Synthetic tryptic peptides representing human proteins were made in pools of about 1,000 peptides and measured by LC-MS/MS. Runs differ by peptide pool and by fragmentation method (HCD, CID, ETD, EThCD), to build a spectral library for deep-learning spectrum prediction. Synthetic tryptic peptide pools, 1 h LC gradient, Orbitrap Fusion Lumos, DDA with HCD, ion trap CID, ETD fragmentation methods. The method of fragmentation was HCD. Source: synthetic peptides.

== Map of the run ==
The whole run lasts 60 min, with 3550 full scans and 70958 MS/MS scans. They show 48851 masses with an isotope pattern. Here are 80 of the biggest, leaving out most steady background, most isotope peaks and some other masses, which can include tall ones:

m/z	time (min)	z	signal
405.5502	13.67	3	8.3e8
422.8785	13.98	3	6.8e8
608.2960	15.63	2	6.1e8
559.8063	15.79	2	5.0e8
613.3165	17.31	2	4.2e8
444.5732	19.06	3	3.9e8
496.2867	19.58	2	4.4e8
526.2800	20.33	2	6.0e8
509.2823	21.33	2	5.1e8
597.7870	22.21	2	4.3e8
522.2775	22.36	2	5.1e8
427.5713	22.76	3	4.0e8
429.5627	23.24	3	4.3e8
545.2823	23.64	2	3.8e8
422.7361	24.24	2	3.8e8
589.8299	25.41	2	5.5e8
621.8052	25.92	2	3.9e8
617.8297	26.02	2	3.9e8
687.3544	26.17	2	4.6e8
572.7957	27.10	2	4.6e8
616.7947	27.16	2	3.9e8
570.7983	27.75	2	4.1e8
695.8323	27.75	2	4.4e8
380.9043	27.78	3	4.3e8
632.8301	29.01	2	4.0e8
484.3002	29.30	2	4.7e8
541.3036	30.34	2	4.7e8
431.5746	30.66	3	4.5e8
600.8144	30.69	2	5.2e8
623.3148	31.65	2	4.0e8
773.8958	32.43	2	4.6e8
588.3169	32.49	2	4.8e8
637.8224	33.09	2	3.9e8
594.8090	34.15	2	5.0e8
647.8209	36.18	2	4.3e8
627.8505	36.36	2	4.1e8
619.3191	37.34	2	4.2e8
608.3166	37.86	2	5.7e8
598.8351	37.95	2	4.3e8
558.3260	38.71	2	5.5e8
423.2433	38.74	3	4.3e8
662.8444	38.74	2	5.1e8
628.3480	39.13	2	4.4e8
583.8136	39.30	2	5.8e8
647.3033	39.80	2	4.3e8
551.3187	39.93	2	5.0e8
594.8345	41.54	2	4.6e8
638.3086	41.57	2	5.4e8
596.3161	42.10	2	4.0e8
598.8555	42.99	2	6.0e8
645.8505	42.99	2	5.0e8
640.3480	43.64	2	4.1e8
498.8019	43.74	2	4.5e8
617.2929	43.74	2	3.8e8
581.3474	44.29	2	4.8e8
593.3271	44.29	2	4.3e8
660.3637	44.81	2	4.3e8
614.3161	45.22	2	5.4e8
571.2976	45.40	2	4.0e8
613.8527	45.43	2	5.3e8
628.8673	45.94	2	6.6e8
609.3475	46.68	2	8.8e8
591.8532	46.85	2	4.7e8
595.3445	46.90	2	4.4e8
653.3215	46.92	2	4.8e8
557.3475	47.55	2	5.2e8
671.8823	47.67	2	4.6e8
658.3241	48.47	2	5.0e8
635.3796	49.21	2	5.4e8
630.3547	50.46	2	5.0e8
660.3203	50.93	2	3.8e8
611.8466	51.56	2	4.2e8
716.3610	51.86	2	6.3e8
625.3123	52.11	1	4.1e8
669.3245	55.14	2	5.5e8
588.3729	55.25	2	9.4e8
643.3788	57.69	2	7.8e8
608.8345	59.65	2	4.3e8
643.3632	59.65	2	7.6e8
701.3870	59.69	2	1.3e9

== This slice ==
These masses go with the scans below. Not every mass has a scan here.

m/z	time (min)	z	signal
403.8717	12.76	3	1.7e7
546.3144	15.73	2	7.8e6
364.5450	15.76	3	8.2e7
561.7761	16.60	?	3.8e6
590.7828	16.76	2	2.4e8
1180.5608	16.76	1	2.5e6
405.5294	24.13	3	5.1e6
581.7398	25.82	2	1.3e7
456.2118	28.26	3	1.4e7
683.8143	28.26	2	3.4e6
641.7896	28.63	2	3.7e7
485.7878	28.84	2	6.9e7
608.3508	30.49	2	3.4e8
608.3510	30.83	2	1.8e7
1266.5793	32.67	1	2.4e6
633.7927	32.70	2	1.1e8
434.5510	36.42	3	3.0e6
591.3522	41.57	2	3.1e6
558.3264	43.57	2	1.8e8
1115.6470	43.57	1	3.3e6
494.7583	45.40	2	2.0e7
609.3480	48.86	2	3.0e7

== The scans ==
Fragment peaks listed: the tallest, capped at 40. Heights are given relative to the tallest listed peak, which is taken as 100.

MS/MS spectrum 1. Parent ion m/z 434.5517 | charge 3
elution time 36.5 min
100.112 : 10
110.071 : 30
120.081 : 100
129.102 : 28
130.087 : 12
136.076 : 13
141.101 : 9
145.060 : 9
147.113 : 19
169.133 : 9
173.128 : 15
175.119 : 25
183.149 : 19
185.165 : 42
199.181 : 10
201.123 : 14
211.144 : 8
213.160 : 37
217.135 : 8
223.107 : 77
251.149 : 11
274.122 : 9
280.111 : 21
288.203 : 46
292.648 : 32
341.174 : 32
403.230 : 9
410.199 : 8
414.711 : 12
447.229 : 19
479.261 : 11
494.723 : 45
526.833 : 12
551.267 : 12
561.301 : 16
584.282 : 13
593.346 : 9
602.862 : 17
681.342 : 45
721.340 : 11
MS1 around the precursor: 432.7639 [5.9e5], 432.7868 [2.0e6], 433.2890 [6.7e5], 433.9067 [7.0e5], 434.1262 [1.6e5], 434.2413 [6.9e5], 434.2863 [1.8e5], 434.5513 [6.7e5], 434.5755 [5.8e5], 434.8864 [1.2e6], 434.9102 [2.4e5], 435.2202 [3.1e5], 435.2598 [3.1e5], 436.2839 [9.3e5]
Candidate: TN(+0.98)PIGMKGHM(+15.99)AK (50%); alternatively TNPIGM(+15.99)KGHMAK at M+1 (5%); alternatively other (45%)
Explained peaks (top candidate): 147.113: y1 | 129.102: y1-H2O | 130.087: y1-NH3 | 201.123: y2-NH3 | 410.199: b4-NH3 | 110.071: imm. H

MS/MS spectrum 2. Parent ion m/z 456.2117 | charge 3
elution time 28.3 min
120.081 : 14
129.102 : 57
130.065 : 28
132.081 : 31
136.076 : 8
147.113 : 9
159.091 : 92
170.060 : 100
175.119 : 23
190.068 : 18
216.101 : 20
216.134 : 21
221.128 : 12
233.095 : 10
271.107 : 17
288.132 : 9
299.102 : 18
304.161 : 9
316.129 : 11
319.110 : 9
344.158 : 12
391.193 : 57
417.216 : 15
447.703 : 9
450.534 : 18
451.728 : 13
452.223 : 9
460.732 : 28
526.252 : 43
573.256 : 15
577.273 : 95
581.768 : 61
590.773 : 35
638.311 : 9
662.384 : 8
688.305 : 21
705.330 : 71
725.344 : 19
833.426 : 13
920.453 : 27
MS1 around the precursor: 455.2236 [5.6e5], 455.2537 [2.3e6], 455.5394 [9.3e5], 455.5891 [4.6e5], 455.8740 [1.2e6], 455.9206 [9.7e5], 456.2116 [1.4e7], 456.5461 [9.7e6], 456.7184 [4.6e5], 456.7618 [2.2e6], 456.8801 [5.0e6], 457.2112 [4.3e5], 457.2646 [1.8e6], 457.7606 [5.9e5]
Candidate: WEMSKQWSER (99%)
Explained peaks: 175.119: y1 | 304.161: y2 | 391.193: y3 | 577.273: y4 | 705.330: y5 | 833.426: y6 | 417.216: y6^2 | 920.453: y7 | 460.732: y7^2 | 526.252: y8^2 | 590.773: y9^2 | 316.129: b2 | 688.305: y5-NH3 | 451.728: y7-H2O^2 | 452.223: y7-NH3^2 | 581.768: y9-H2O^2 | 288.132: a2 | 450.534: prec-NH3^3 | 216.134: int SK | 159.091: imm. W

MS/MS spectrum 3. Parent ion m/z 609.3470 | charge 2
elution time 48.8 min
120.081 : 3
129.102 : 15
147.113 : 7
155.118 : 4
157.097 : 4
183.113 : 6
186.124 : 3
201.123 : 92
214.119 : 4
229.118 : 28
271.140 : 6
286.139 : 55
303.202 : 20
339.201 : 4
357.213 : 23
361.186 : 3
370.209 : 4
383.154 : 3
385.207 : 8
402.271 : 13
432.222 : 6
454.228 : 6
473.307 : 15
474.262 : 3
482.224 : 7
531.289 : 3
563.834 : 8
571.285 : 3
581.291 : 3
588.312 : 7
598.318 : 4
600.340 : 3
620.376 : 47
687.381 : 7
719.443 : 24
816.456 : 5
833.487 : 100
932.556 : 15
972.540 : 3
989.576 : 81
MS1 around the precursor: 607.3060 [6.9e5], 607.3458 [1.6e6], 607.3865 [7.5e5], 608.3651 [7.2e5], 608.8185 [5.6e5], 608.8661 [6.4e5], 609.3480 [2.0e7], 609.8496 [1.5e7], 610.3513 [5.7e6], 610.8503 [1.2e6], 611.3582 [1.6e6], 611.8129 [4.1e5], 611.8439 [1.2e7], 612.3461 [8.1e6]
Candidate: DLGVNVFAVGVK (99%)
Explained peaks: 147.113: y1 | 303.202: y3 | 402.271: y4 | 473.307: y5 | 620.376: y6 | 719.443: y7 | 833.487: y8 | 932.556: y9 | 989.576: y10 | 229.118: b2 | 286.139: b3 | 385.207: b4 | 598.318: b6 | 129.102: y1-H2O | 482.224: b5-NH3 | 581.291: b6-NH3 | 201.123: a2 | 357.213: a4 | 600.340: prec-H2O^2 | 157.097: int GV | 186.124: int VN-CO | 214.119: int VN | 271.140: int GVN | 361.186: int NVF | 370.209: int GVNV | 432.222: int NVFA | 120.081: imm. F

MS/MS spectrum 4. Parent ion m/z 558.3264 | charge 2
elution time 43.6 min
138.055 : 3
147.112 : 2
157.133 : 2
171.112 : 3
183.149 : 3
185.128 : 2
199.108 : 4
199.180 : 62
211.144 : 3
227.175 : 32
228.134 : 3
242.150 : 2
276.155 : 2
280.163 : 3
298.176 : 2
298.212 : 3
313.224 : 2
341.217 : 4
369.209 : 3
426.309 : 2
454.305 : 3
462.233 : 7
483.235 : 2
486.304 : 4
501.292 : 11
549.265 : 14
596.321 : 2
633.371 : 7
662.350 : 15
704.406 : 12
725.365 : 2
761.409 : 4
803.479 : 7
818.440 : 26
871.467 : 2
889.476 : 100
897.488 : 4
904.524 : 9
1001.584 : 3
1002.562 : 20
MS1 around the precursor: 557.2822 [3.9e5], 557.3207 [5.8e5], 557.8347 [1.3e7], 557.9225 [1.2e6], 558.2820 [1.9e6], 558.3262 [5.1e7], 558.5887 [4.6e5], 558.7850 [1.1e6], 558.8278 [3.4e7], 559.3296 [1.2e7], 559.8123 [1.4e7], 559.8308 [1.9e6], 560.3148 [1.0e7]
Candidate: ILAGVLSWEK (99%)
Explained peaks: 147.112: y1 | 276.155: y2 | 462.233: y3 | 549.265: y4 | 662.350: y5 | 818.440: y7 | 889.476: y8 | 1002.562: y9 | 227.175: b2 | 298.212: b3 | 454.305: b5 | 871.467: y8-H2O | 199.180: a2 | 426.309: a5 | 157.133: int LA-CO | 185.128: int LA | 228.134: int AGV | 242.150: int LAG | 341.217: int LAGV

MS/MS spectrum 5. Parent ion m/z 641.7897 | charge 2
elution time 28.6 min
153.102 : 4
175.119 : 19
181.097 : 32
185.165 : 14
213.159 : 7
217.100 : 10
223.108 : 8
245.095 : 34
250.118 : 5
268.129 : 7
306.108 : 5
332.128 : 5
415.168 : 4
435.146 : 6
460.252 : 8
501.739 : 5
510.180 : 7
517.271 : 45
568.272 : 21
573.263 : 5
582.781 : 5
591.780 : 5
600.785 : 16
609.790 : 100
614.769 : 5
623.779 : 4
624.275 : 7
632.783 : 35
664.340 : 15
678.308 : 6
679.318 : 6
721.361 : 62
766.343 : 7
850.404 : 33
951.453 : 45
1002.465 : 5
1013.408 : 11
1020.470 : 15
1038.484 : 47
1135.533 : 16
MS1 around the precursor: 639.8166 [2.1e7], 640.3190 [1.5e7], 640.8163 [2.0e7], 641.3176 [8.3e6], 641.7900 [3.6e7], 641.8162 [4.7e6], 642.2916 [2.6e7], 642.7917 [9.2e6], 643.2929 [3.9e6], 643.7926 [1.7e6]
Candidate: M(+15.99)PSTEGFGGLDR (99%)
Explained peaks: 175.119: y1 | 460.252: y4 | 517.271: y5 | 664.340: y6 | 721.361: y7 | 850.404: y8 | 951.453: y9 | 1038.484: y10 | 1135.533: y11 | 568.272: y11^2 | 245.095: b2 | 332.128: b3 | 1020.470: y10-H2O | 181.097: b2-CH4SO | 268.129: b3-CH4SO | 415.168: b4-H2O | 217.100: a2 | 609.790: prec-CH4SO^2 | 632.783: prec-H2O^2

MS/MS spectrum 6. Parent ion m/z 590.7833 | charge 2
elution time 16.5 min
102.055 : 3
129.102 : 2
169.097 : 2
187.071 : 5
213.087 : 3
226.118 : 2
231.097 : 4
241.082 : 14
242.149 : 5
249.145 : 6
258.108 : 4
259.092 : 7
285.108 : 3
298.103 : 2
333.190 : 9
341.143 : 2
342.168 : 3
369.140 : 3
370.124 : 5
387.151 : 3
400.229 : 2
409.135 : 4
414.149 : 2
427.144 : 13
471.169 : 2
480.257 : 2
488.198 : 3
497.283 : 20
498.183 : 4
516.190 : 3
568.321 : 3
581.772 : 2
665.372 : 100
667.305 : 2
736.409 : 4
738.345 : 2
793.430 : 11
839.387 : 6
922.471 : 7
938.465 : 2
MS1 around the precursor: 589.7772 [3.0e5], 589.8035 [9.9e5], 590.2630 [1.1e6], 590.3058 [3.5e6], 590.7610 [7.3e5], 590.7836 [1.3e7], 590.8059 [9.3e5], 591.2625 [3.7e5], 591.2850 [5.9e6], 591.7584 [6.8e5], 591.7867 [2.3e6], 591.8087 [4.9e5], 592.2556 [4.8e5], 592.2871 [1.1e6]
Candidate: EEEGAPAPPGAR (99%)
Explained peaks: 400.229: y4 | 497.283: y5 | 568.321: y6 | 665.372: y7 | 333.190: y7^2 | 736.409: y8 | 793.430: y9 | 922.471: y10 | 259.092: b2 | 516.190: b5 | 480.257: y5-NH3 | 241.082: b2-H2O | 370.124: b3-H2O | 427.144: b4-H2O | 498.183: b5-H2O | 102.055: a1 | 231.097: a2 | 488.198: a5 | 581.772: prec-H2O^2 | 169.097: int AP | 187.071: int EG | 226.118: int GAP | 258.108: int EGA | 387.151: int EEGA

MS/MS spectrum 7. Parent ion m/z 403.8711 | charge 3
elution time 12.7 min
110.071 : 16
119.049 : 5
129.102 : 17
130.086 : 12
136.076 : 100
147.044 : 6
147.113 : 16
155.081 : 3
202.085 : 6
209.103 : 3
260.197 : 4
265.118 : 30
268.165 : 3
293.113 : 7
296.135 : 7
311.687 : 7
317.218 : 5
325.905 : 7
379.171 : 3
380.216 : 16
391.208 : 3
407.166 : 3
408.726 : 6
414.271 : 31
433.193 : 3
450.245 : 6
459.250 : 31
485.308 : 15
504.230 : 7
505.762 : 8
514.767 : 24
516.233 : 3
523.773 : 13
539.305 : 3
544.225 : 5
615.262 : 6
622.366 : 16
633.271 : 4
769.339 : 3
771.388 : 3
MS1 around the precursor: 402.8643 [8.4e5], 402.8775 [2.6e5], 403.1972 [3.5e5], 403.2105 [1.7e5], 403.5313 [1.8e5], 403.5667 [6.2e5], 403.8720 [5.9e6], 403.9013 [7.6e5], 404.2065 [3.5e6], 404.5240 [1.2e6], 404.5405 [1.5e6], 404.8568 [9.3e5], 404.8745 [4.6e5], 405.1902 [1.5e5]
Candidate: YETGHHAPGLK (99%)
Explained peaks: 147.113: y1 | 260.197: y2 | 317.218: y3 | 414.271: y4 | 485.308: y5 | 622.366: y6 | 311.687: y6^2 | 380.216: y7^2 | 408.726: y8^2 | 459.250: y9^2 | 523.773: y10^2 | 293.113: b2 | 129.102: y1-H2O | 130.086: y1-NH3 | 450.245: y9-H2O^2 | 514.767: y10-H2O^2 | 265.118: a2 | 155.081: int PG | 209.103: int HA | 268.165: int PGL | 296.135: int TGH | 433.193: int TGHH | 110.071: imm. H | 136.076: imm. Y

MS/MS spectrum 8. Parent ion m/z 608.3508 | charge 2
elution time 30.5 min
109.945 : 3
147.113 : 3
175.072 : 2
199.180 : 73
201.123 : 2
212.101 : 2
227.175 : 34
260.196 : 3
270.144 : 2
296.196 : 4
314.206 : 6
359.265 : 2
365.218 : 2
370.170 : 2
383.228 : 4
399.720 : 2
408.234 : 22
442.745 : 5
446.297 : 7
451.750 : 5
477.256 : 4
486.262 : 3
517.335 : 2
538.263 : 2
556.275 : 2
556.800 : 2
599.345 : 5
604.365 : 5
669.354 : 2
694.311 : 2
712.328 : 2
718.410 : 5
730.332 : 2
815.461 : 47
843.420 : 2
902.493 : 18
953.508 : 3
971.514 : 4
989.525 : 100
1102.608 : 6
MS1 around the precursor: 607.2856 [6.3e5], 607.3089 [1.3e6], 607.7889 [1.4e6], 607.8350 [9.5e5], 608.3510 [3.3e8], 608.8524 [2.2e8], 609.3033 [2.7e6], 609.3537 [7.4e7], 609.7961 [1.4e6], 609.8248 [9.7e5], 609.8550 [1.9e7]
Candidate: LLSSPNSASVLK (99%)
Explained peaks: 147.113: y1 | 260.196: y2 | 359.265: y3 | 446.297: y4 | 517.335: y5 | 604.365: y6 | 718.410: y7 | 815.461: y8 | 408.234: y8^2 | 902.493: y9 | 451.750: y9^2 | 989.525: y10 | 1102.608: y11 | 227.175: b2 | 314.206: b3 | 399.720: y8-NH3^2 | 442.745: y9-H2O^2 | 971.514: y10-H2O | 486.262: y10-H2O^2 | 296.196: b3-H2O | 383.228: b4-H2O | 199.180: a2 | 599.345: prec-H2O^2 | 175.072: int SS | 201.123: int LS | 212.101: int PN | 370.170: int PNSA | 556.275: int PNSASV

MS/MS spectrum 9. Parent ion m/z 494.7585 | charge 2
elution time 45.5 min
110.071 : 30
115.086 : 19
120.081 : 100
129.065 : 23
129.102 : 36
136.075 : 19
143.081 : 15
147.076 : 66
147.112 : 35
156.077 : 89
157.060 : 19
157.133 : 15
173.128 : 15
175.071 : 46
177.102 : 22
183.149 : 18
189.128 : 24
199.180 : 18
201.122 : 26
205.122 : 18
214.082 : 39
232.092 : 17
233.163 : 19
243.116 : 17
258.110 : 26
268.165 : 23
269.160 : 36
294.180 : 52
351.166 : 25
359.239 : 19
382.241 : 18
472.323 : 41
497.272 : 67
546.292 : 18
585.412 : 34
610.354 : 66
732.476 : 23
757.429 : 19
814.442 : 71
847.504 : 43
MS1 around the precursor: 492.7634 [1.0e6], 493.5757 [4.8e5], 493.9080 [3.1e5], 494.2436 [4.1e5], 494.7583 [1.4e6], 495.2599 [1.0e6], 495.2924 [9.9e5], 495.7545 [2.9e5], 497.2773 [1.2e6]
Candidate: SSGFIDLLH (99%)
Explained peaks: 156.077: y1 | 269.160: y2 | 382.241: y3 | 497.272: y4 | 610.354: y5 | 757.429: y6 | 814.442: y7 | 175.071: b2 | 232.092: b3 | 157.060: b2-H2O | 214.082: b3-H2O | 147.076: a2 | 110.071: imm. H | 120.081: imm. F

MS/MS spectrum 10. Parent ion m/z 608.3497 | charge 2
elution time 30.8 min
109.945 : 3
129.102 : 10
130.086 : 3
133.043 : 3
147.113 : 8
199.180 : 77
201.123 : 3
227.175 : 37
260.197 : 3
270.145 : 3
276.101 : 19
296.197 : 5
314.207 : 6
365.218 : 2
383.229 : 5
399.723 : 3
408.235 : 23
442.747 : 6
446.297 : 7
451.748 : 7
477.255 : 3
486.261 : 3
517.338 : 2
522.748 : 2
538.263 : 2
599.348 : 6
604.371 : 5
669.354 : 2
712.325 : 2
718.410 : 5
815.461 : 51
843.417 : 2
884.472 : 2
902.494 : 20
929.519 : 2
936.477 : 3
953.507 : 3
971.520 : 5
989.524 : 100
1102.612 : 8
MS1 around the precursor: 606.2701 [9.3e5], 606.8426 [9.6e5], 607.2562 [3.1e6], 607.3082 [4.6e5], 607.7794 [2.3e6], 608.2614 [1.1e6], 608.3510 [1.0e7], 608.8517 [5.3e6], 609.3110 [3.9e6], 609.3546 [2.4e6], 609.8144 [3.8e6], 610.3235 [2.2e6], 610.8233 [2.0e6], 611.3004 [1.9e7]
Same precursor as scan 8 and at about the same time. Shared peaks include scan 8's y6, y7, y8, y8^2, y9, y9^2, y10 and y11.
Candidate: LLSSPNSASVLK (99%)
Explained peaks: 147.113: y1 | 260.197: y2 | 446.297: y4 | 517.338: y5 | 604.371: y6 | 718.410: y7 | 815.461: y8 | 408.235: y8^2 | 902.494: y9 | 451.748: y9^2 | 989.524: y10 | 1102.612: y11 | 227.175: b2 | 314.207: b3 | 129.102: y1-H2O | 130.086: y1-NH3 | 399.723: y8-NH3^2 | 442.747: y9-H2O^2 | 971.520: y10-H2O | 486.261: y10-H2O^2 | 296.197: b3-H2O | 383.229: b4-H2O | 199.180: a2 | 599.348: prec-H2O^2 | 201.123: int LS

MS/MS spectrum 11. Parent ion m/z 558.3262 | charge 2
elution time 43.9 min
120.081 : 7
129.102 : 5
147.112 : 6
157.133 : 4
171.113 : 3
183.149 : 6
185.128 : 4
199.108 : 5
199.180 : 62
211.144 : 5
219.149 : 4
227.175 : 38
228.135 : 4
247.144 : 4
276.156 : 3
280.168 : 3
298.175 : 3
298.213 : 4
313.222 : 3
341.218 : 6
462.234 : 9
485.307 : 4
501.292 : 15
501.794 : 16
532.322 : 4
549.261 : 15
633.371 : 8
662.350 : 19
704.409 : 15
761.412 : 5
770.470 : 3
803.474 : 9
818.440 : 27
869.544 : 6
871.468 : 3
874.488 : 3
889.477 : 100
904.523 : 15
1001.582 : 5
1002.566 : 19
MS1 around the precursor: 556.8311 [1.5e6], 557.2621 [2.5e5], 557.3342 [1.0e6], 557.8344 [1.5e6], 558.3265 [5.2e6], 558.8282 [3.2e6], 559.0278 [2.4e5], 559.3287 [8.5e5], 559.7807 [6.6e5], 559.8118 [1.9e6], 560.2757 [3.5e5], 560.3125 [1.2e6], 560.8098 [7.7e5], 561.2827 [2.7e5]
Same precursor as scan 4 and at about the same time. Shared peaks include scan 4's y1, y2, y3, y4, y5, y7, y8 and y9.
Candidate: ILAGVLSWEK (99%)
Explained peaks: 147.112: y1 | 276.156: y2 | 462.234: y3 | 549.261: y4 | 662.350: y5 | 761.412: y6 | 818.440: y7 | 889.477: y8 | 1002.566: y9 | 227.175: b2 | 298.213: b3 | 129.102: y1-H2O | 871.468: y8-H2O | 199.180: a2 | 157.133: int LA-CO | 185.128: int LA | 228.135: int AGV | 341.218: int LAGV

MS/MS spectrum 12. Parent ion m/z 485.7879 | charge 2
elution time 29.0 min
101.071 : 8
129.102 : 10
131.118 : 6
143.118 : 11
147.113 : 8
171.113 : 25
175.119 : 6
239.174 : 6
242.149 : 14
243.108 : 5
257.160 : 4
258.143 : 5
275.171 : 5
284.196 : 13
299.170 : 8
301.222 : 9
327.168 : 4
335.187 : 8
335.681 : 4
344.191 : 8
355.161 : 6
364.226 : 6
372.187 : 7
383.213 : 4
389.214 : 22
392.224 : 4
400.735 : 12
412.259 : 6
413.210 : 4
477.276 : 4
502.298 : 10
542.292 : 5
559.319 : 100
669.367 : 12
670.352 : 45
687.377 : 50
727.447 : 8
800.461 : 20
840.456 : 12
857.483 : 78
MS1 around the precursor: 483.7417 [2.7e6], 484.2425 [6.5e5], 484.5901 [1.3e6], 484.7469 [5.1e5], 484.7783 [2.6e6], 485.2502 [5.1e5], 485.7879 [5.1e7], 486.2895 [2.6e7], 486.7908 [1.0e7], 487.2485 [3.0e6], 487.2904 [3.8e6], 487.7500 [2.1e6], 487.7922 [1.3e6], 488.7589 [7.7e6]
Candidate: LGLQGLNQK (99%)
Explained peaks: 147.113: y1 | 275.171: y2 | 389.214: y3 | 502.298: y4 | 559.319: y5 | 687.377: y6 | 344.191: y6^2 | 800.461: y7 | 400.735: y7^2 | 857.483: y8 | 171.113: b2 | 284.196: b3 | 412.259: b4 | 129.102: y1-H2O | 257.160: y2-H2O | 258.143: y2-NH3 | 372.187: y3-NH3 | 542.292: y5-NH3 | 670.352: y6-NH3 | 335.681: y6-NH3^2 | 392.224: y7-NH3^2 | 840.456: y8-NH3 | 143.118: a2 | 477.276: prec-NH3^2 | 242.149: int LQ | 243.108: int NQ | 299.170: int GLQ | 413.210: int QGLN | 101.071: imm. Q

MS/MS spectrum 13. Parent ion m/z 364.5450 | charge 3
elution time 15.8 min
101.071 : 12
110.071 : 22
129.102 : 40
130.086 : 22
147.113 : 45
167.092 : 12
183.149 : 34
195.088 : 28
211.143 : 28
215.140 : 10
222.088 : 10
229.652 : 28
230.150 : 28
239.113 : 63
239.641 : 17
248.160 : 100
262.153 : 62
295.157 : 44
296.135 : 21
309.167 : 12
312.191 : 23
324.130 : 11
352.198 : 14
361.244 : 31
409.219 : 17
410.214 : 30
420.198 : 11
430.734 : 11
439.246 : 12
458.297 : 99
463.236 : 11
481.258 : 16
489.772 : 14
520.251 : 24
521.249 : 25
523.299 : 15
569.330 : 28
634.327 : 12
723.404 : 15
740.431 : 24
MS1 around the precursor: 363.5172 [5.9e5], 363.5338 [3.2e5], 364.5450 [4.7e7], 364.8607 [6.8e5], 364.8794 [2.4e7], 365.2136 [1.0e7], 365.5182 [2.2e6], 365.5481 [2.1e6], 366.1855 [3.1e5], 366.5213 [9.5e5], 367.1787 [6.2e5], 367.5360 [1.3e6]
Candidate: LTHGPQPLTK (99%)
Explained peaks: 147.113: y1 | 248.160: y2 | 361.244: y3 | 458.297: y4 | 229.652: y4^2 | 740.431: y7 | 439.246: y8^2 | 489.772: y9^2 | 215.140: b2 | 352.198: b3 | 409.219: b4 | 634.327: b6 | 129.102: y1-H2O | 130.086: y1-NH3 | 230.150: y2-H2O | 569.330: y5-NH3 | 723.404: y7-NH3 | 430.734: y8-NH3^2 | 481.258: y9-NH3^2 | 167.092: int HG-CO | 183.149: int PL-CO | 195.088: int HG | 211.143: int PL | 239.113: int TH | 296.135: int THG | 312.191: int PLT | 420.198: int HGPQ | 101.071: imm. Q | 110.071: imm. H

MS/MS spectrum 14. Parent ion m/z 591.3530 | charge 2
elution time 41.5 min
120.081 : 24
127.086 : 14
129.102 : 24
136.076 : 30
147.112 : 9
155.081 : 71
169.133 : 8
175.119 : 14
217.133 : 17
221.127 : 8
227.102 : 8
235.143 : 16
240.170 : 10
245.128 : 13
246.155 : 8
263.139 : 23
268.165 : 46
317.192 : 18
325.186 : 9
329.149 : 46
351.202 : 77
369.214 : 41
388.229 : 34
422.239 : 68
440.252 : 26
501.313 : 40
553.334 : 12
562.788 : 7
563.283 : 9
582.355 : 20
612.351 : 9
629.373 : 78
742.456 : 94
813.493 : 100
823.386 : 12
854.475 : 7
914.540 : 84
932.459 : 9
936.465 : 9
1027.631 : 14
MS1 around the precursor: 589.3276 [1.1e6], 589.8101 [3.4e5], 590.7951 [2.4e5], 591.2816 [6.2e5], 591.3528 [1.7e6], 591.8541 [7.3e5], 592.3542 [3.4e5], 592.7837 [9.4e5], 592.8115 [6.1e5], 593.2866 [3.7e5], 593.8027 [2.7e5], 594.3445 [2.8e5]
Candidate: (+26.02)-AGLTALQLAAAR (90%)
Explained peaks: 175.119: y1 | 246.155: y2 | 317.192: y3 | 388.229: y4 | 501.313: y5 | 629.373: y6 | 742.456: y7 | 813.493: y8 | 914.540: y9 | 1027.631: y10 | 155.081: b2 | 268.165: b3 | 369.214: b4 | 440.252: b5 | 553.334: b6 | 612.351: y6-NH3 | 351.202: b4-H2O | 422.239: b5-H2O | 127.086: a2 | 240.170: a3 | 582.355: prec-H2O^2

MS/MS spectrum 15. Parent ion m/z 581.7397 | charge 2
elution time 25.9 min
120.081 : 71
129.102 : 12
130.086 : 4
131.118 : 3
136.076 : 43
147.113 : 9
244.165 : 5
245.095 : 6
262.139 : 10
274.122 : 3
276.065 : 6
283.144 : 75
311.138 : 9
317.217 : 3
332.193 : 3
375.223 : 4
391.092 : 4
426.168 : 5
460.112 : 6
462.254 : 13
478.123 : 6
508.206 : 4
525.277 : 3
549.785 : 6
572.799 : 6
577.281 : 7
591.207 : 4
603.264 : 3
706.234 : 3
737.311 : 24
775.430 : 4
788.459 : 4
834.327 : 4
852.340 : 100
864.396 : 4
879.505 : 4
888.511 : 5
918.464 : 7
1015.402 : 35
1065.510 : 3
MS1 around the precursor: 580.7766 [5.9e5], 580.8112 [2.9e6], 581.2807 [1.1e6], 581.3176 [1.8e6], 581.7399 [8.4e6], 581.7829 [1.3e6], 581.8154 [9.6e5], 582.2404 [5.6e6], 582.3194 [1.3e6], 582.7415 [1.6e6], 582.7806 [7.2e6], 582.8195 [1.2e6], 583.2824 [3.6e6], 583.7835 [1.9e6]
Candidate: FYDC(+57.02)DSLDK (99%)
Explained peaks: 147.113: y1 | 262.139: y2 | 375.223: y3 | 462.254: y4 | 577.281: y5 | 737.311: y6 | 852.340: y7 | 1015.402: y8 | 508.206: y8^2 | 311.138: b2 | 426.168: b3 | 129.102: y1-H2O | 130.086: y1-NH3 | 834.327: y7-H2O | 283.144: a2 | 276.065: int DC(+57.02) | 391.092: int DC(+57.02)D | 478.123: int DC(+57.02)DS | 120.081: imm. F | 136.076: imm. Y

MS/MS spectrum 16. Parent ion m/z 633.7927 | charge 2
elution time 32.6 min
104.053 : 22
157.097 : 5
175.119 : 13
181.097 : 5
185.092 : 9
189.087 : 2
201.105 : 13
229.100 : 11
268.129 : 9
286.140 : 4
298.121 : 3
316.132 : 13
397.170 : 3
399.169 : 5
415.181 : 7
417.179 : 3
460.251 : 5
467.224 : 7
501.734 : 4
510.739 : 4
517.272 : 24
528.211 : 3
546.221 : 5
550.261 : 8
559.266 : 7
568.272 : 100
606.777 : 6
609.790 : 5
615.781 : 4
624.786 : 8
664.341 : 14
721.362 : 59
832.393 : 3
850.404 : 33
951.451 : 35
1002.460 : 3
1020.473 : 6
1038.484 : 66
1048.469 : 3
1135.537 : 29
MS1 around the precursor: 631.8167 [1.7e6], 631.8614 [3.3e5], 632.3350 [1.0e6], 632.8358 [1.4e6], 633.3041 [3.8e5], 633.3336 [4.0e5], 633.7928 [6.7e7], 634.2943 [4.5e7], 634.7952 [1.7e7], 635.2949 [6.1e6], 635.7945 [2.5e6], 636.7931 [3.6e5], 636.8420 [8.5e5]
Relative to scan 5, the neutral mass is about 15.99 Da lighter. Shared peaks include scan 5's y5, y6, y7, y8, y9, y10, y11 and y11^2. Shifted by that mass: scan 5's b2 to 229.100, b3 to 316.132.
Candidate: MPSTEGFGGLDR (99%)
Explained peaks: 175.119: y1 | 460.251: y4 | 517.272: y5 | 664.341: y6 | 721.362: y7 | 850.404: y8 | 951.451: y9 | 1038.484: y10 | 1135.537: y11 | 568.272: y11^2 | 229.100: b2 | 316.132: b3 | 417.179: b4 | 546.221: b5 | 832.393: y8-H2O | 467.224: y9-H2O^2 | 1020.473: y10-H2O | 510.739: y10-H2O^2 | 559.266: y11-H2O^2 | 298.121: b3-H2O | 399.169: b4-H2O | 528.211: b5-H2O | 201.105: a2 | 624.786: prec-H2O^2 | 157.097: int PS-CO | 185.092: int PS | 189.087: int ST | 268.129: int PST-H2O | 286.140: int PST | 415.181: int PSTE | 104.053: imm. M

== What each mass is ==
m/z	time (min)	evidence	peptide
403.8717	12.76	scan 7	YETGHHAPGLK
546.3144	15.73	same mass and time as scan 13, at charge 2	LTHGPQPLTK
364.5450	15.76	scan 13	LTHGPQPLTK
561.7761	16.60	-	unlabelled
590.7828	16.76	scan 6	EEEGAPAPPGAR
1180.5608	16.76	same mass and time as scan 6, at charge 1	EEEGAPAPPGAR
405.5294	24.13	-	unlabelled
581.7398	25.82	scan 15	FYDC(+57.02)DSLDK
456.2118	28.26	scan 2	WEMSKQWSER
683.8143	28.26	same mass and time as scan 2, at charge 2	WEMSKQWSER
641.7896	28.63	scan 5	M(+15.99)PSTEGFGGLDR
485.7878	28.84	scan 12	LGLQGLNQK
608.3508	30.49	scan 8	LLSSPNSASVLK
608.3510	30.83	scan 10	LLSSPNSASVLK
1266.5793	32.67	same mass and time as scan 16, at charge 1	MPSTEGFGGLDR
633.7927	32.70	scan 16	MPSTEGFGGLDR
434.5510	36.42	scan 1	TN(+0.98)PIGMKGHM(+15.99)AK (uncertain)
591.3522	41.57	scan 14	(+26.02)-AGLTALQLAAAR
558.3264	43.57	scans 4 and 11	ILAGVLSWEK
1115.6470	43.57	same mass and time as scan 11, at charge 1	ILAGVLSWEK
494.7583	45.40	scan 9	SSGFIDLLH
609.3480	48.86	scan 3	DLGVNVFAVGVK